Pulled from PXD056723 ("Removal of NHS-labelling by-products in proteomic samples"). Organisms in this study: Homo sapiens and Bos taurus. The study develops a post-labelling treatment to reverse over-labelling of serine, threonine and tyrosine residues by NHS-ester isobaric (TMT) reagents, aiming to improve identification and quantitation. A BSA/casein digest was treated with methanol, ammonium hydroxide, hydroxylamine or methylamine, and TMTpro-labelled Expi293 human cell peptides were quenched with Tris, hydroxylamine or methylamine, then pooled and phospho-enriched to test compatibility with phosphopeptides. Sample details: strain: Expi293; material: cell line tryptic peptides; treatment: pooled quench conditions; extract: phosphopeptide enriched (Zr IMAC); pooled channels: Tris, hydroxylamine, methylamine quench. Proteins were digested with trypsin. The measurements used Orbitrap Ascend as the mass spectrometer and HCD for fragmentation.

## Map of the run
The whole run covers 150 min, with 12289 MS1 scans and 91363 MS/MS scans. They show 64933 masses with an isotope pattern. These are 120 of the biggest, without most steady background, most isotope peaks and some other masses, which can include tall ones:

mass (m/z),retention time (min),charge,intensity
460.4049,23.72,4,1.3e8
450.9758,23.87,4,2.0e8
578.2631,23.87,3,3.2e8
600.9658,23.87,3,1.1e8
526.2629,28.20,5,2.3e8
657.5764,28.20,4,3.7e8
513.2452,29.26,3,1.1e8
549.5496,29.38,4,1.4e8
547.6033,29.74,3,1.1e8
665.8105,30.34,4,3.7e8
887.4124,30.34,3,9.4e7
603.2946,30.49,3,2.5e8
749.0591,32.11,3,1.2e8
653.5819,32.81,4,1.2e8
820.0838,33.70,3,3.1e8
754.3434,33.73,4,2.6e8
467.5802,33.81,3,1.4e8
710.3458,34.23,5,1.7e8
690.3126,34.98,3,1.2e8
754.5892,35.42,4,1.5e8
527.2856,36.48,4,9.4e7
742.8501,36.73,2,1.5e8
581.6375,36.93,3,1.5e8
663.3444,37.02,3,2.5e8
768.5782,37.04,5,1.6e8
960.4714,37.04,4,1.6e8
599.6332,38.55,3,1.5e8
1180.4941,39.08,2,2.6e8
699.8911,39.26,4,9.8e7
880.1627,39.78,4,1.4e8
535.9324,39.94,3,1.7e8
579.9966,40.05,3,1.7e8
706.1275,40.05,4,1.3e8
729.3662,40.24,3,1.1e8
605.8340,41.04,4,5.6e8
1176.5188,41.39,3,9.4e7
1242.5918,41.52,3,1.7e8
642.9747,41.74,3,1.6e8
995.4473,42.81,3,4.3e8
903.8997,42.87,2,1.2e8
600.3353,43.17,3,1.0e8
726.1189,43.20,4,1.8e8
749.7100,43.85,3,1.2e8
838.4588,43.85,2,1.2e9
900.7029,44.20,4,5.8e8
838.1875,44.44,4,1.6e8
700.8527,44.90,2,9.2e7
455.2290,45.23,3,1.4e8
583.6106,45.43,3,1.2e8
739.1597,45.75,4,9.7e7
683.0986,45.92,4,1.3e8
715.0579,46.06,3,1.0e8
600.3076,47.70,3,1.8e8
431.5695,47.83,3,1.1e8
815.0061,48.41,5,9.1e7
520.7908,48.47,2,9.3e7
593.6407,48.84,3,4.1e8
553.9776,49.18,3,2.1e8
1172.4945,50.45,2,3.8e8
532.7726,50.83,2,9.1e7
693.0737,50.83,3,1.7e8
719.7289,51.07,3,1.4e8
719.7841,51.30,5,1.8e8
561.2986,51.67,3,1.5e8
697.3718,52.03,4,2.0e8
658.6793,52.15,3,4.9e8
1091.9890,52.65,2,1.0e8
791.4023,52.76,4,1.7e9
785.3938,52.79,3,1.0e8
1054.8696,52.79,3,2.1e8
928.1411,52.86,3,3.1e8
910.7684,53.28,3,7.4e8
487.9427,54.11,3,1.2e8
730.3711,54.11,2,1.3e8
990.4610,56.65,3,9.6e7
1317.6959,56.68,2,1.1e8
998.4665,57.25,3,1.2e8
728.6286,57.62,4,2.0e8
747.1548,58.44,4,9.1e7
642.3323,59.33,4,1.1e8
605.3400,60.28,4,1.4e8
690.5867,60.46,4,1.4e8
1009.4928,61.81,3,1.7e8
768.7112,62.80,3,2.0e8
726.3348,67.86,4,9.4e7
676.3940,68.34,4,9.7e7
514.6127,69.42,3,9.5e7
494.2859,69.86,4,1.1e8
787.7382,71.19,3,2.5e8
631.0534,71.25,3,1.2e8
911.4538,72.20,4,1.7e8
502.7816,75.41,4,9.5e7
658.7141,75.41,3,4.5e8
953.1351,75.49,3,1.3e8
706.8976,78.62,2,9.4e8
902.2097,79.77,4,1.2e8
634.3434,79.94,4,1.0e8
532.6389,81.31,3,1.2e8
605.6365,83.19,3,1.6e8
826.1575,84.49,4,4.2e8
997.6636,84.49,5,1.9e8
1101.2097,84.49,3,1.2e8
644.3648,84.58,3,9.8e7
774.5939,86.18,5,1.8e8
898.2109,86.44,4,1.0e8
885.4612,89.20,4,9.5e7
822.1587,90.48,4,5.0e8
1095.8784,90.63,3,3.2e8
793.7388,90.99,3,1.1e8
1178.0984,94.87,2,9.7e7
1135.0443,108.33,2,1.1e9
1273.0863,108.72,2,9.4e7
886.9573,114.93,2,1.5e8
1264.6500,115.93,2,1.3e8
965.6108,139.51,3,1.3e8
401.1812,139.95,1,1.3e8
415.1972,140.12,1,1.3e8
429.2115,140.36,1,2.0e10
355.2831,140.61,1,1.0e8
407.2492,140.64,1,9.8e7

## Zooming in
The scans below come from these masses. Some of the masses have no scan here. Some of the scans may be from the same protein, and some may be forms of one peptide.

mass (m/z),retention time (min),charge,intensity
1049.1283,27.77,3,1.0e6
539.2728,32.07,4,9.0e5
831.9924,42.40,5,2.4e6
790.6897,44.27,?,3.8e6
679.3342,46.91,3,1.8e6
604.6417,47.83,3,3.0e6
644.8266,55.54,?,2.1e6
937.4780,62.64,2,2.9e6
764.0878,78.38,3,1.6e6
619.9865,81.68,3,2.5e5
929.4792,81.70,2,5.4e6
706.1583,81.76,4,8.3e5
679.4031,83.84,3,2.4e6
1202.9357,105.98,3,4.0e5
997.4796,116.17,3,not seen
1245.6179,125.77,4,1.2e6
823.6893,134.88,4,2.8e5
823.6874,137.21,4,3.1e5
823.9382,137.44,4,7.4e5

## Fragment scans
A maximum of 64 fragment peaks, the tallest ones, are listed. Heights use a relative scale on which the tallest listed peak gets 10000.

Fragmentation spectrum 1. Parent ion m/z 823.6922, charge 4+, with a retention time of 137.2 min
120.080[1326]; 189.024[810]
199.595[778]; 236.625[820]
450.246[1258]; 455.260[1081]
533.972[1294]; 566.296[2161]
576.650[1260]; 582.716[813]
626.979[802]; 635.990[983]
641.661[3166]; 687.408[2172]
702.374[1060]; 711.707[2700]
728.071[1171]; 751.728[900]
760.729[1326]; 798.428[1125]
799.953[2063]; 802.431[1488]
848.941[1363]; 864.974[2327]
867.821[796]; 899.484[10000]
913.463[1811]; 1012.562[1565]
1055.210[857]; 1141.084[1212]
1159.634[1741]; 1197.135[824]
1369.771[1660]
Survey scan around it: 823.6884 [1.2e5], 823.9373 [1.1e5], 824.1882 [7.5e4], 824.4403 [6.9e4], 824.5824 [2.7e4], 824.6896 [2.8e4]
Best candidate: (tmtpro)-RSSK(tmtpro)SFS(ph)LDEPPLFIPDNIATIR, very low; (tmtpro)-RSSK(tmtpro)S(ph)FSLDEPPLFIPDNIATIR, very low; (tmtpro)-RSS(ph)K(tmtpro)SFSLDEPPLFIPDNIATIR, very low; (tmtpro)-RS(ph)SK(tmtpro)SFSLDEPPLFIPDNIATIR, very low
Same sequence; the site is what is uncertain.
Source protein: PHD finger protein 3 (PHF3, Q92576)
Annotation under the best match:
120.080 imm F
450.246 y8++
455.260 PPLF internal
566.296 b9+++
641.661 b11+++
687.408 y6
711.707 b13+++
760.729 b14+++
798.428 y14++
799.953 b9-H3PO4++
802.431 y7
848.941 b9++
899.484 y8
913.463 b10++
1012.562 y9
1159.634 y10
1197.135 b15++
1369.771 y12

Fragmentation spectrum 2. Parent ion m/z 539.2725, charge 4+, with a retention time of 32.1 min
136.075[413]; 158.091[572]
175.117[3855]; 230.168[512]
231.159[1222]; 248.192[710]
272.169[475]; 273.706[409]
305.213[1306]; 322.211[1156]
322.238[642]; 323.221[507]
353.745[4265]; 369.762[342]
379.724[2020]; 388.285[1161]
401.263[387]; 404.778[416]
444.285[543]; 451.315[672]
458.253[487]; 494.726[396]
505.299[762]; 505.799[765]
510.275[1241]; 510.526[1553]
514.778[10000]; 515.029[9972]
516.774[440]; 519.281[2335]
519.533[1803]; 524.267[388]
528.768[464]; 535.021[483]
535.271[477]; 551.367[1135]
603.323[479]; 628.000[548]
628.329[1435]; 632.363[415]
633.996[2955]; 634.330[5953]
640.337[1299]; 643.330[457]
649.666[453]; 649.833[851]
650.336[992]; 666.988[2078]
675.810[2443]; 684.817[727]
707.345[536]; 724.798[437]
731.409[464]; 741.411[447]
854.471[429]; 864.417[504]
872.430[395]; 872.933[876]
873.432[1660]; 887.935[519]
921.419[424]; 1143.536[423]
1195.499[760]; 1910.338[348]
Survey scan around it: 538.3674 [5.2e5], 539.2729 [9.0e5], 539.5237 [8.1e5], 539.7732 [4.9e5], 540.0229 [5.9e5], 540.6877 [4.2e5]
Best candidate: (tmtpro)-RLS(ph)DC(cam)ESTDVK(tmtpro)R, very high
Source protein: Isoform 4 of Probable helicase senataxin (SETX, Q7Z333-4) (or a close relative)
Annotation:
158.091 y1-NH3
175.117 y1
231.159 b1++
305.213 cleaved tag
322.211 b3-H3PO4++
353.745 y3++
379.724 b4-H3PO4++
505.299 y6++
505.799 y6++ iso1
514.778 prec-H3PO4++++
515.029 prec-H3PO4++++ iso1
535.021 prec-NH3++++
535.271 prec-NH3++++ iso1
649.833 y8++
650.336 y8++ iso1
675.810 b9-H3PO4++
707.345 y9++
724.798 b9++

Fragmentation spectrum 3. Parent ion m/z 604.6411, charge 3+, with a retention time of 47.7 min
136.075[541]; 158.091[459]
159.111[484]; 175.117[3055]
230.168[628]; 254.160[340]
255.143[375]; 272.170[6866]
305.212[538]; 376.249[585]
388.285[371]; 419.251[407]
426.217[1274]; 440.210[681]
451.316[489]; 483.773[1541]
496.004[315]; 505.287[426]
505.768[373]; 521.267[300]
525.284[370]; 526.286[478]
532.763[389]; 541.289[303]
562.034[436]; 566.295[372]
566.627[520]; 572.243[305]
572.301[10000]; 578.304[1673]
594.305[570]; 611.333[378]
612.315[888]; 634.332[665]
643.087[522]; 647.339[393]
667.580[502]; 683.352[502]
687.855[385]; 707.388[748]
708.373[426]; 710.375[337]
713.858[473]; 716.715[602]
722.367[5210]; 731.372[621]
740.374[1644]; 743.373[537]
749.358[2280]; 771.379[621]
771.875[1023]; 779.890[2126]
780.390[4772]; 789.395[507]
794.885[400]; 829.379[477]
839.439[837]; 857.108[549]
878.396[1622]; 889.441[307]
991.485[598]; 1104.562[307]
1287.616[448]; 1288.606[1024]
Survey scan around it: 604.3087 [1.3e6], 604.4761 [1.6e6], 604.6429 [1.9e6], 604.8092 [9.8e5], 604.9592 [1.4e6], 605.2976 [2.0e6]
Best candidate: (tmtpro)-AHM(ox)AVTSFSINSAR, very low
Source protein: Glutamate receptor ionotropic, NMDA 3B (GRIN3B, O60391), if the peptide is right
Annotation:
158.091 y1-NH3
175.117 y1
305.212 cleaved tag
376.249 b1
532.763 y10-NH3++
647.339 y6
683.352 b10++
731.372 b4
740.374 b11++

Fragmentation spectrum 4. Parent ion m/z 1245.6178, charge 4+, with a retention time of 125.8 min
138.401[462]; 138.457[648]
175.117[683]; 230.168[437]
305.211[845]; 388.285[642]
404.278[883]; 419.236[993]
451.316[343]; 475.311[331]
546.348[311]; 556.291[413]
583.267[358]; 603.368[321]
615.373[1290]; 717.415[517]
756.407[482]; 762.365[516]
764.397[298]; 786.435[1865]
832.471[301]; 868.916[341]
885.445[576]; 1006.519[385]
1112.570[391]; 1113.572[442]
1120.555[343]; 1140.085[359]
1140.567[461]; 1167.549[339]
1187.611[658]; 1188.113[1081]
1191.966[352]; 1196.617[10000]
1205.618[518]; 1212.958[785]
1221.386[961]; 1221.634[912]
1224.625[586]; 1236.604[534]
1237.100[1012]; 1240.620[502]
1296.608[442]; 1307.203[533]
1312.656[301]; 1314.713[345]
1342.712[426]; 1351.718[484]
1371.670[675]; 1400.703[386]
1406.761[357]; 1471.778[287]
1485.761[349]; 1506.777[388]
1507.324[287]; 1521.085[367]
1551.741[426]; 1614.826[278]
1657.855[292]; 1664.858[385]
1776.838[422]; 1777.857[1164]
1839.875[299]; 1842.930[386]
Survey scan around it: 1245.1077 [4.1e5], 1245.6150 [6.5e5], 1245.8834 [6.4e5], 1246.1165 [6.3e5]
Best candidate: (tmtpro)-VAQNS(ph)PSVENIQTSQAEQAK(tmtpro)PLQ(deam)EDILMQNIETVHPFR, moderate; (tmtpro)-VAQNS(ph)PSVENIQTSQAEQ(deam)AK(tmtpro)PLQEDILMQNIETVHPFR, very low
Source protein: PHD finger protein 3 (PHF3, Q92576), if the peptide is right
Annotation under the best match:
175.117 y1
305.211 cleaved tag
404.278 b1
419.236 y3
475.311 b2
556.291 y4
603.368 b3
717.415 b4
756.407 y6
786.435 b5-H3PO4
885.445 y7
1112.570 y9
1113.572 y9 iso1
1167.549 b8
1240.620 y10
1296.608 b9
1307.203 y19++
1312.656 b10-H3PO4
1342.712 y20++
1371.670 y11
1406.761 y21++
1506.777 y23++
1521.085 b35+++
1664.858 y26++
1839.875 b14

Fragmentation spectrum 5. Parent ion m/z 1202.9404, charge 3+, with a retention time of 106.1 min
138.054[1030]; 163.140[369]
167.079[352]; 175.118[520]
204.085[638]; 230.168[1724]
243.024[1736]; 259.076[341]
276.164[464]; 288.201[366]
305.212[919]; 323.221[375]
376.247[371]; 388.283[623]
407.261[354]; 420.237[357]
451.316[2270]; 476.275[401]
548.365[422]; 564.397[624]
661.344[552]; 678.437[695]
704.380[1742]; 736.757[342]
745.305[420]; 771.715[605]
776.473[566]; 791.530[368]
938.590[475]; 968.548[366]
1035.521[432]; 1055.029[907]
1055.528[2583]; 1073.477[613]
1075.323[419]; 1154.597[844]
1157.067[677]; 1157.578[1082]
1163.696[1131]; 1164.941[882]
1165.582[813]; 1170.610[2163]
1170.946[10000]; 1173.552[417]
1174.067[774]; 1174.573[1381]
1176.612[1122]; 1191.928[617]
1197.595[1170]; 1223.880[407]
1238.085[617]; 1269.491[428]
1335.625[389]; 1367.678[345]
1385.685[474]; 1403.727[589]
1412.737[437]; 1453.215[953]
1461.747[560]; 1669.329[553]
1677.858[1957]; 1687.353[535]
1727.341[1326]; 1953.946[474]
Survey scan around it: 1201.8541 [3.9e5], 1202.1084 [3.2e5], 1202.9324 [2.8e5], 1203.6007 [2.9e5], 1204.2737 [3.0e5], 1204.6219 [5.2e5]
Best candidate: (tmtpro)-GNIDGNVSC(cam)SENLVANTARS(ph)PQFINLK(tmtpro), low; (tmtpro)-GNIDGNVS(ph)C(cam)SENLVANTARSPQFINLK(tmtpro), very low; (tmtpro)-GNIDGNVSC(cam)S(ph)ENLVANTARSPQFINLK(tmtpro), very low
Same sequence; the site is what is uncertain.
Source protein: PHD finger protein 3 (PHF3, Q92576)
Annotation under the best match:
305.212 cleaved tag
451.316 y1
476.275 b2
564.397 y2
678.437 y3
704.380 b4
791.530 y4
938.590 y5
1163.696 y7
1173.552 b20-H3PO4++

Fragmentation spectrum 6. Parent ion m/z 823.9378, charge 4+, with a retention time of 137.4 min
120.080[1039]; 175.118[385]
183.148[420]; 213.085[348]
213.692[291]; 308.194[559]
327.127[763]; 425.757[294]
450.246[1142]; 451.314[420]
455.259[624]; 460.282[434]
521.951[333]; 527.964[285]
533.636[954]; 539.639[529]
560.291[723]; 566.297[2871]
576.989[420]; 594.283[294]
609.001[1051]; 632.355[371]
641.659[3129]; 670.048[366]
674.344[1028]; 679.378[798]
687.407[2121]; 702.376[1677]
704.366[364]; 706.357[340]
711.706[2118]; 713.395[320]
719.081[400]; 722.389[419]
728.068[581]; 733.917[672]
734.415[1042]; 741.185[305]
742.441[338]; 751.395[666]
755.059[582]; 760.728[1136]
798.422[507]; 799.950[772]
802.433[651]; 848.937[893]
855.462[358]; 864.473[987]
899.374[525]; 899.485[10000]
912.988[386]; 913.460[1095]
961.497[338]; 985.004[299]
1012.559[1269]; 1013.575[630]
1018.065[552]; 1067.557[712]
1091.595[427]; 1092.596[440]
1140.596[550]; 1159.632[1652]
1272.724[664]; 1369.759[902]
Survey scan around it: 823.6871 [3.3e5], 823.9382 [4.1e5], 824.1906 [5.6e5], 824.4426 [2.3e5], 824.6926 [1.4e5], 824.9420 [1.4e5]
Best candidate: (tmtpro)-RSSK(tmtpro)SFS(ph)LDEPPLFIPDNIATIR isolated at M+1, very low; (tmtpro)-RSSK(tmtpro)S(ph)FSLDEPPLFIPDNIATIR isolated at M+1, very low; (tmtpro)-RSS(ph)K(tmtpro)SFSLDEPPLFIPDNIATIR isolated at M+1, very low; (tmtpro)-RS(ph)SK(tmtpro)SFSLDEPPLFIPDNIATIR isolated at M+1, very low
Same sequence; the site is what is uncertain.
Source protein: PHD finger protein 3 (PHF3, Q92576)
Annotation under the best match:
120.080 imm F
175.118 y1
213.085 PD internal
308.194 PPL internal
327.127 PDN internal
450.246 y8++
455.259 PPLF internal
460.282 y4
566.297 b9+++
641.659 b11+++
687.407 y6
711.706 b13+++
733.917 y13++
734.415 y13++ iso1
742.441 b8-H3PO4++
760.728 b14+++
798.422 b15+++
799.950 b9-H3PO4++
802.433 y7
848.937 b9++
864.473 b10-H3PO4++
899.485 y8
913.460 b10++
1012.559 y9
1018.065 b13-H3PO4++
1091.595 b14-H3PO4++
1140.596 b14++
1159.632 y10
1272.724 y11
1369.759 y12

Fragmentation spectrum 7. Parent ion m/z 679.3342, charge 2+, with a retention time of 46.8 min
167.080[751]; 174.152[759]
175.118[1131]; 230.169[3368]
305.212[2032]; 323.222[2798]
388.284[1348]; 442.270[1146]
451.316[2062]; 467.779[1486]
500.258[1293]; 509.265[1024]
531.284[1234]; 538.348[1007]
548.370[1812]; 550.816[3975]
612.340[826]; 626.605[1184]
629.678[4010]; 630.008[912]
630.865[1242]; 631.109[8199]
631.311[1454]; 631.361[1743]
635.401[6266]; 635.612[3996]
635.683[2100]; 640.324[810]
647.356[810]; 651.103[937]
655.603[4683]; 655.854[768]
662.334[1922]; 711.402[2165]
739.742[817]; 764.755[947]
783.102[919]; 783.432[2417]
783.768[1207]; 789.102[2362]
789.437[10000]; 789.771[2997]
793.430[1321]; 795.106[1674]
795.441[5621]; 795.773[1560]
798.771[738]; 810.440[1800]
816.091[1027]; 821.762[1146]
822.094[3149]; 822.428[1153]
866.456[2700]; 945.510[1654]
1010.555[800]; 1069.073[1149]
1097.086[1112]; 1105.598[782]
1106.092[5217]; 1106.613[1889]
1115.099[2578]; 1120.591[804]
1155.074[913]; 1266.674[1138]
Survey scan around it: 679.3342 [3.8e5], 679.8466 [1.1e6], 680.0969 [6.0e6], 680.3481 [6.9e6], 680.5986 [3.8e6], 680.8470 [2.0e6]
Best candidate: no reliable match

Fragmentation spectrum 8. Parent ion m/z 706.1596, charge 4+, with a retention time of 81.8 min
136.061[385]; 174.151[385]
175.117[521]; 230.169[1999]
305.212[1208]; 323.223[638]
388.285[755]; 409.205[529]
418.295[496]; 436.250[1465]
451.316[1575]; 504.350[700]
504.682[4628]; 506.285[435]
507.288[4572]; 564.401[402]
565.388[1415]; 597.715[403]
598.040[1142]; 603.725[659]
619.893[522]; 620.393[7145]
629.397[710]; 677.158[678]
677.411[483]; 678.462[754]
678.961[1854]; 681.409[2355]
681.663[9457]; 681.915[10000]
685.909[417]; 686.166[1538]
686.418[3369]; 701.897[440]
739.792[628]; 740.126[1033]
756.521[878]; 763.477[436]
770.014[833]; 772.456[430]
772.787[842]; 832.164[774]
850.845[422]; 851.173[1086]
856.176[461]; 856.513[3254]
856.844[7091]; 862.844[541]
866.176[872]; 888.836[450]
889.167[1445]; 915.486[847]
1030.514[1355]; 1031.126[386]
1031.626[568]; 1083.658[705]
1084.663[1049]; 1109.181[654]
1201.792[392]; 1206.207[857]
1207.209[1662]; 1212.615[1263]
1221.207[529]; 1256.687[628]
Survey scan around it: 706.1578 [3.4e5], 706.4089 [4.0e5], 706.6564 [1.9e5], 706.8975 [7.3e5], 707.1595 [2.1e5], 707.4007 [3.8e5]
Best candidate: (tmtpro)-MAPPVDDLS(ph)PK(tmtpro)K(tmtpro)VK(tmtpro), high
Source protein: PHD finger protein 3 (PHF3, Q92576)
Annotation:
305.212 cleaved tag
409.205 PPVD internal
436.250 b1
451.316 y1
504.682 y5+++
507.288 b2
598.040 y7+++
681.663 prec-H3PO4++++
681.915 prec-H3PO4++++ iso1
701.897 prec-NH3++++
756.521 y5++
772.456 y12+++
772.787 y12+++ iso1
915.486 b6
1030.514 b7
1109.181 y12-H3PO4++
1212.615 b9-H3PO4

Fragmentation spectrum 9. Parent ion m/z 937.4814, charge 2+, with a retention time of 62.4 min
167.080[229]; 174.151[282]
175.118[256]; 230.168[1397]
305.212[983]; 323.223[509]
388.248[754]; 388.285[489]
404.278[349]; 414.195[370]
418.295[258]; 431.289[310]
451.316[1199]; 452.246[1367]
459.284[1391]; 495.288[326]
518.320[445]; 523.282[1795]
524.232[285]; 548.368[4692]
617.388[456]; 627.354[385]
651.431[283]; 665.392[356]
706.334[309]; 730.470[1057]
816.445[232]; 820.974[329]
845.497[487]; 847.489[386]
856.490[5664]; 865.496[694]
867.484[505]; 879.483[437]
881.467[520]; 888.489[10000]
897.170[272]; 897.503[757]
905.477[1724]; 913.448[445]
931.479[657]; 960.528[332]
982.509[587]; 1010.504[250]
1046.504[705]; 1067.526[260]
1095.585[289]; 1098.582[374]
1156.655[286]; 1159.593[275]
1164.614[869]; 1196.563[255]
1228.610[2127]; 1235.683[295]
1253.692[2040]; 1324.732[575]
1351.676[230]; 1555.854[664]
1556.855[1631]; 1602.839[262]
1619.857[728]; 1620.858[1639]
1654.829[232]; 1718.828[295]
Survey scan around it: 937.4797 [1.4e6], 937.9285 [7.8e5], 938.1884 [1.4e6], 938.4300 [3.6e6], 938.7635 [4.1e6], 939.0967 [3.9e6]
Best candidate: (tmtpro)-M(ox)APPVDDLS(ph)PK(tmtpro), very high
Source protein: PHD finger protein 3 (PHF3, Q92576)
Annotation:
305.212 cleaved tag
451.316 y1
452.246 b1
459.284 b2-CH4SO
495.288 a2
523.282 b2
524.232 PPVDD internal
548.368 y2
617.388 y3-H3PO4
627.354 y9-H3PO4++
730.470 y4-H3PO4
816.445 b5
845.497 y5-H3PO4
867.484 b6-CH4SO
888.489 prec-H3PO4++
905.477 prec-CH4SO++
931.479 b6
960.528 y6-H3PO4
982.509 b7-CH4SO
1046.504 b7
1095.585 b8-CH4SO
1159.593 b8
1228.610 b9-H3PO4
1253.692 y9-H3PO4
1324.732 y10-H3PO4
1351.676 y9

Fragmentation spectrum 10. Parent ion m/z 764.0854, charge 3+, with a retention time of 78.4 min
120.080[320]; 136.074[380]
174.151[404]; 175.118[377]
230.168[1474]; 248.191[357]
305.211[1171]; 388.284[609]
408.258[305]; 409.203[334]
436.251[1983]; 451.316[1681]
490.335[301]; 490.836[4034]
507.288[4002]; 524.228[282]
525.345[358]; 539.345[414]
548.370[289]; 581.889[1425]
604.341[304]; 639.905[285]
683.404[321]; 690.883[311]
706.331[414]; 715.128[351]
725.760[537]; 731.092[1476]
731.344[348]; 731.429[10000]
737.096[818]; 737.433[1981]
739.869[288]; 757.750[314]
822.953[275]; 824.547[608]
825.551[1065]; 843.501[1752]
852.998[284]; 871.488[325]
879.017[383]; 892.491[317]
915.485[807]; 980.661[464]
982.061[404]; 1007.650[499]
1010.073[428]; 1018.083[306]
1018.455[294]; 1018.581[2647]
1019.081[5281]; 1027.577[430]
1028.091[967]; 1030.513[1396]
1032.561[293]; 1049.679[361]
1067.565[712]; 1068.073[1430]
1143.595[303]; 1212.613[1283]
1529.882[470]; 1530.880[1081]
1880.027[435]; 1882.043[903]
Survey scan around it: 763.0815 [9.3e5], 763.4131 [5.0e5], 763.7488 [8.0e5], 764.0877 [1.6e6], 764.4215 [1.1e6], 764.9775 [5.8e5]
Relative to scan 8, the neutral mass is about 531.37 Da lighter. Shared peaks include that scan's b1, b2, b6, b7 and y1. Moved by the same mass, divided by the ion's charge: that scan's y5++ to 490.836 (y3++ here).
Best candidate: (tmtpro)-MAPPVDDLS(ph)PK(tmtpro)K(tmtpro), very high
Source protein: PHD finger protein 3 (PHF3, Q92576)
Annotation:
305.211 cleaved tag
408.258 a1
409.203 PPVD internal
436.251 b1
451.316 y1
490.836 y3++
507.288 b2
524.228 PPVDD internal
525.345 y4-H3PO4++
581.889 y5-H3PO4++
604.341 b3
731.429 prec-H3PO4+++
843.501 y10-H3PO4++
871.488 b11-H3PO4++
879.017 y11-H3PO4++
892.491 y10++
915.485 b6
980.661 y3
1030.513 b7
1049.679 y4-H3PO4
1143.595 b8
1212.613 b9-H3PO4

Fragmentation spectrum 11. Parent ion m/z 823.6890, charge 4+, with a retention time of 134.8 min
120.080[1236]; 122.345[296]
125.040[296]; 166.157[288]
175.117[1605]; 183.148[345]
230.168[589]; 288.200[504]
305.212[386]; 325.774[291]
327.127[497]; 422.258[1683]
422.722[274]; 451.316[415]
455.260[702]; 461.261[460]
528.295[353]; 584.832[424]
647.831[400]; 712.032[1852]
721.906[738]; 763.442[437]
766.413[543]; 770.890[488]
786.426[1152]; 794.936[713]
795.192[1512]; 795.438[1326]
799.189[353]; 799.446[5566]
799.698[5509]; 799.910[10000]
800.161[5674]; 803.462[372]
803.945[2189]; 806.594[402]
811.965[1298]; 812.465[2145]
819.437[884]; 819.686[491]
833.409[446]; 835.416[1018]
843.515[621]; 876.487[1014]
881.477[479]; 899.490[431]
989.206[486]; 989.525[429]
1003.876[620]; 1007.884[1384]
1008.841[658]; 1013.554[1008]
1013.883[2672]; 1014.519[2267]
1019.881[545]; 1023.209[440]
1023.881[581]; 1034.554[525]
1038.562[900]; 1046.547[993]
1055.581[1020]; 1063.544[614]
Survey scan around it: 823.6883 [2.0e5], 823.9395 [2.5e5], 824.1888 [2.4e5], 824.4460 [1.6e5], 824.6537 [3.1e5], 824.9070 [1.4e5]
Best candidate: (tmtpro)-SS(ph)K(tmtpro)SFSLDEPPLFIPDNIATIRR, very low; (tmtpro)-S(ph)SK(tmtpro)SFSLDEPPLFIPDNIATIRR, very low; (tmtpro)-SSK(tmtpro)S(ph)FSLDEPPLFIPDNIATIRR, very low; (tmtpro)-SSK(tmtpro)SFS(ph)LDEPPLFIPDNIATIRR, very low
Same sequence; the site is what is uncertain.
Source protein: PHD finger protein 3 (PHF3, Q92576)
Annotation under the best match:
120.080 imm F
175.117 y1
305.212 cleaved tag
327.127 PDN internal
422.258 y7++
455.260 PPLF internal
461.261 b2-H3PO4
528.295 y9++
584.832 y10++
647.831 b6-H2O++
721.906 b8-H3PO4++
763.442 y13++
770.890 b8++
786.426 b9-H3PO4++
799.189 prec-H3PO4++++
803.462 y14-NH3++
811.965 y14++
812.465 y14++ iso1
819.437 prec-NH3++++
819.686 prec-NH3++++ iso1
835.416 b9++
843.515 y7
876.487 y15++
1013.554 b13-H3PO4++
1038.562 y9-NH3
1055.581 y9

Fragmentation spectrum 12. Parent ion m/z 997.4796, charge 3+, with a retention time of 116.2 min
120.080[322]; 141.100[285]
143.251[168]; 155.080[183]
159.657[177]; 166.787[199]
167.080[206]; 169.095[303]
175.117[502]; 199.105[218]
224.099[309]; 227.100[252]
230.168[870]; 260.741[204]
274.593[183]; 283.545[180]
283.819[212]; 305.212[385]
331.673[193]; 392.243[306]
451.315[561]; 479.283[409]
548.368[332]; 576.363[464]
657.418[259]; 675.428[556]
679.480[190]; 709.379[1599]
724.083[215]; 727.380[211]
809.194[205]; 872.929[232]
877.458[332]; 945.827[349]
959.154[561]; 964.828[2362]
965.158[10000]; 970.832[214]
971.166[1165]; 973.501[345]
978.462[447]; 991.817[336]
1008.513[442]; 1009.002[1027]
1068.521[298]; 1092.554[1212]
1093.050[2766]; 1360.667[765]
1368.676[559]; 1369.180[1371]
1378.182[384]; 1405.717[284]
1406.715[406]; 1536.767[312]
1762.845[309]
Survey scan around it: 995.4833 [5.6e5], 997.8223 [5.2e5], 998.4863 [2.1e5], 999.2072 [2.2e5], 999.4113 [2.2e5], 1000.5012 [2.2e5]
Best candidate: (tmtpro)-STFS(ph)PAPRPEMPGTVEVESTFLAR, high
Source protein: PHD finger protein 3 (PHF3, Q92576)
Annotation:
120.080 imm F
175.117 y1
305.212 cleaved tag
392.243 b1
709.379 b4-H3PO4
872.929 y16-H2O++
877.458 b6-H3PO4
964.828 prec-H3PO4+++
991.817 prec-NH3+++
1008.513 y18++
1092.554 y20++
1093.050 y20++ iso1
1405.717 y13
1406.715 y13 iso1
1536.767 y14
1762.845 y16

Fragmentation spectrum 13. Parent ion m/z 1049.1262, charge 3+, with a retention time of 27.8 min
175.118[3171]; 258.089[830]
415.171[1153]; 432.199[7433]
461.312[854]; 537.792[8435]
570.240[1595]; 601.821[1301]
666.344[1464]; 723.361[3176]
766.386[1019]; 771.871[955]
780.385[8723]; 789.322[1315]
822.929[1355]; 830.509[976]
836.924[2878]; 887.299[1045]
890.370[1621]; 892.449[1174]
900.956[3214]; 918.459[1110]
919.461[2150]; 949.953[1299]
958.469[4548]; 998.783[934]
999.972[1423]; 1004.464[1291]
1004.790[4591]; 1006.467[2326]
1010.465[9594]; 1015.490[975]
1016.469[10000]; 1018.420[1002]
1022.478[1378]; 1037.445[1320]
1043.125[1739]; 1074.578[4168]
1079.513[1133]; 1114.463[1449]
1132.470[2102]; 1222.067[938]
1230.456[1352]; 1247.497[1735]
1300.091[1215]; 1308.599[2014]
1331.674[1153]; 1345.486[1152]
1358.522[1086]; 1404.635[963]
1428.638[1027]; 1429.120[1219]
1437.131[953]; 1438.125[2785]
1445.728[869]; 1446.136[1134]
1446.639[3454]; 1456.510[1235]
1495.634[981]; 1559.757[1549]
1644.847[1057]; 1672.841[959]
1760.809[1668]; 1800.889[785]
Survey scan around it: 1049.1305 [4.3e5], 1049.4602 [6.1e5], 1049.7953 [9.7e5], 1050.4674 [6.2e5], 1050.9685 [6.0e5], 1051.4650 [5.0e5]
Best candidate: (tmtpro)-RQLQEDQENNLQDNQTSNSS(ph)PC(cam)R, high; (tmtpro)-RQLQEDQENNLQDNQTSNS(ph)SPC(cam)R, very low
Same sequence; the site is what is uncertain.
Source protein: PHD finger protein 3 (PHF3, Q92576)
Annotation under the best match:
175.118 y1
258.089 PC(cam) internal
415.171 y3-NH3
432.199 y3
461.312 b1
537.792 b6++
601.821 b7++
666.344 b8++
723.361 b9++
771.871 b10-NH3++
780.385 b10++
789.322 y7-H3PO4
830.509 b4
836.924 b11++
887.299 y7
890.370 y8-H3PO4
892.449 b12-NH3++
900.956 b12++
949.953 b13-NH3++
958.469 b13++
1015.490 b14++
1016.469 prec-H3PO4+++
1018.420 y9-H3PO4
1043.125 prec-H2O+++
1074.578 b6
1079.513 b15++
1132.470 y10-H3PO4
1222.067 b18-NH3++
1230.456 y10
1247.497 y11-H3PO4
1308.599 b20-H3PO4++
1331.674 b8
1345.486 y11
1437.131 b22-H3PO4++
1445.728 b9
1456.510 y12-NH3
1559.757 b10
1644.847 a11
1672.841 b11
1800.889 b12

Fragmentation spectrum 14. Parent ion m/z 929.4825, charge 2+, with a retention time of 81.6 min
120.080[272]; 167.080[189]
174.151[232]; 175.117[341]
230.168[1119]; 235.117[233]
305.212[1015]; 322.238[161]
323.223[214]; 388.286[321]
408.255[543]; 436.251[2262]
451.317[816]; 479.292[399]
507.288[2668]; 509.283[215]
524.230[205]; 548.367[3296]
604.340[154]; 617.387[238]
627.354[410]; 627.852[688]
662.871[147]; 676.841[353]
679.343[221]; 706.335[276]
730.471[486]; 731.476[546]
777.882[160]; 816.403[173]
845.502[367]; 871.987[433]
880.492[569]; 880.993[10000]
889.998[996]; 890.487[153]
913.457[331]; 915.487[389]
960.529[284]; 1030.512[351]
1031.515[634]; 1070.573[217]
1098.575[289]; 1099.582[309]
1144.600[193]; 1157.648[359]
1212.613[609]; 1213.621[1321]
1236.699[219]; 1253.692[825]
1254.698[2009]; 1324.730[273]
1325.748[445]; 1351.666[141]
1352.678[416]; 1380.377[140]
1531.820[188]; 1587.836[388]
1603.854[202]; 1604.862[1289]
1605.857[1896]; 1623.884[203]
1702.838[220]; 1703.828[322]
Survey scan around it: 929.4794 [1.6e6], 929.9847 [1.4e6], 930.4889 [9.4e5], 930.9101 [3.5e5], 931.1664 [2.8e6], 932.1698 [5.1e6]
Relative to scan 9, this peptide measures about 16.00 Da lighter. Shared peaks include that scan's y1, y2 and y9. Moved by the same mass: scan 9's b1 to 436.251, b2 to 507.288, b6 to 915.487, b7 to 1030.512.
Best candidate: (tmtpro)-MAPPVDDLS(ph)PK(tmtpro), very high
Source protein: PHD finger protein 3 (PHF3, Q92576)
Annotation:
305.212 cleaved tag
408.255 a1
436.251 b1
451.317 y1
479.292 a2
507.288 b2
524.230 PPVDD internal
548.367 y2
604.340 b3
617.387 y3-H3PO4
627.354 y9-H3PO4++
662.871 y10-H3PO4++
730.471 y4-H3PO4
845.502 y5-H3PO4
880.492 prec-H3PO4++
915.487 b6
960.529 y6-H3PO4
1030.512 b7
1212.613 b9-H3PO4
1253.692 y9-H3PO4
1324.730 y10-H3PO4
1351.666 y9

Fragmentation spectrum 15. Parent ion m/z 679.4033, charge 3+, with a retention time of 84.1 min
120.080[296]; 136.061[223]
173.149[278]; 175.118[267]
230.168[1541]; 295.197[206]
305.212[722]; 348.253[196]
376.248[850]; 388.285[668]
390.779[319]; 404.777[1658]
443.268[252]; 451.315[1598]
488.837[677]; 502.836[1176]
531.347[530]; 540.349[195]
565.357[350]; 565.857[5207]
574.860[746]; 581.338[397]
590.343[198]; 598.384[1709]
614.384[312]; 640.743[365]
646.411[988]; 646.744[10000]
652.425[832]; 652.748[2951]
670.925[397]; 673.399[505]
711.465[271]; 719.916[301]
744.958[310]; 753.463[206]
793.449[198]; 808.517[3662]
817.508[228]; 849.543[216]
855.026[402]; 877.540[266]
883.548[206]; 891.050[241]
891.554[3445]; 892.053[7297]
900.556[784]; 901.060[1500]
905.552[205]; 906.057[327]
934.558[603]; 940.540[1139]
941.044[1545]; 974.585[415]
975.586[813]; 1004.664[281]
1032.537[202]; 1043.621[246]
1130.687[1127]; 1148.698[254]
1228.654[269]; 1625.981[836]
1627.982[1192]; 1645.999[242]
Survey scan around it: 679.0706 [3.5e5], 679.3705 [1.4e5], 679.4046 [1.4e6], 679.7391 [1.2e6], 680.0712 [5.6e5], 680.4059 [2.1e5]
Best candidate: (tmtpro)-AK(tmtpro)PVGS(ph)PLFK(tmtpro), very high
Source protein: PHD finger protein 3 (PHF3, Q92576)
Annotation:
120.080 imm F
305.212 cleaved tag
348.253 a1
376.248 b1
404.777 b2++
451.315 y1
502.836 b4++
531.347 b5++
565.857 b6-H3PO4++
598.384 y2
614.384 b7-H3PO4++
646.744 prec-H3PO4+++
670.925 b8-H3PO4++
673.399 prec-H2O+++
711.465 y3
719.916 b8++
793.449 b9++
808.517 y4
877.540 y5-H3PO4
934.558 y6-H3PO4
1004.664 b4
1032.537 y6
1130.687 y8-H3PO4
1228.654 y8

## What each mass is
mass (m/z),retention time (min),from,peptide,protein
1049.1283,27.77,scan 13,(tmtpro)-RQLQEDQENNLQDNQTSNSS(ph)PC(cam)R (site uncertain),PHF3
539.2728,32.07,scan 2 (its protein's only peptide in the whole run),(tmtpro)-RLS(ph)DC(cam)ESTDVK(tmtpro)R,SETX (or a close relative) (rests on one peptide)
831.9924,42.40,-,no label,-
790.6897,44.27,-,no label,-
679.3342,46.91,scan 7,no label,-
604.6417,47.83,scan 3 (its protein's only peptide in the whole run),(tmtpro)-AHM(ox)AVTSFSINSAR (only a guess),"GRIN3B, if the peptide is right (rests on one peptide)"
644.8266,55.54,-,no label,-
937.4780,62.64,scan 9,(tmtpro)-M(ox)APPVDDLS(ph)PK(tmtpro),PHF3
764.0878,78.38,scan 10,(tmtpro)-MAPPVDDLS(ph)PK(tmtpro)K(tmtpro),PHF3
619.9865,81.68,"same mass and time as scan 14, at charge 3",(tmtpro)-MAPPVDDLS(ph)PK(tmtpro),PHF3
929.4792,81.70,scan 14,(tmtpro)-MAPPVDDLS(ph)PK(tmtpro),PHF3
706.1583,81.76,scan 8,(tmtpro)-MAPPVDDLS(ph)PK(tmtpro)K(tmtpro)VK(tmtpro),PHF3
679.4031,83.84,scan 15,(tmtpro)-AK(tmtpro)PVGS(ph)PLFK(tmtpro),PHF3
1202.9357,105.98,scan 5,(tmtpro)-GNIDGNVSC(cam)SENLVANTARS(ph)PQFINLK(tmtpro) (site uncertain),PHF3
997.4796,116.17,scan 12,(tmtpro)-STFS(ph)PAPRPEMPGTVEVESTFLAR,PHF3
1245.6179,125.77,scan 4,(tmtpro)-VAQNS(ph)PSVENIQTSQAEQAK(tmtpro)PLQ(deam)EDILMQNIETVHPFR (uncertain),"PHF3, if the peptide is right"
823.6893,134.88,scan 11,(tmtpro)-SS(ph)K(tmtpro)SFSLDEPPLFIPDNIATIRR (site uncertain),PHF3
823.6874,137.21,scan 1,(tmtpro)-RSSK(tmtpro)SFS(ph)LDEPPLFIPDNIATIR (site uncertain),PHF3
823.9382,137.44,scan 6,(tmtpro)-RSSK(tmtpro)SFS(ph)LDEPPLFIPDNIATIR isolated at M+1 (site uncertain),PHF3

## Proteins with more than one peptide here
- Scans 1, 5, 6, 8, 9, 10, 11, 12, 13, 14 and 15: 9 peptides of PHD finger protein 3 (PHF3, Q92576). These scans cover residues 278-287, 676-699, 1125-1138, 1181-1204, 1595-1617 and 1623-1649 of its 2039 residues. Scan 4 may belong here too.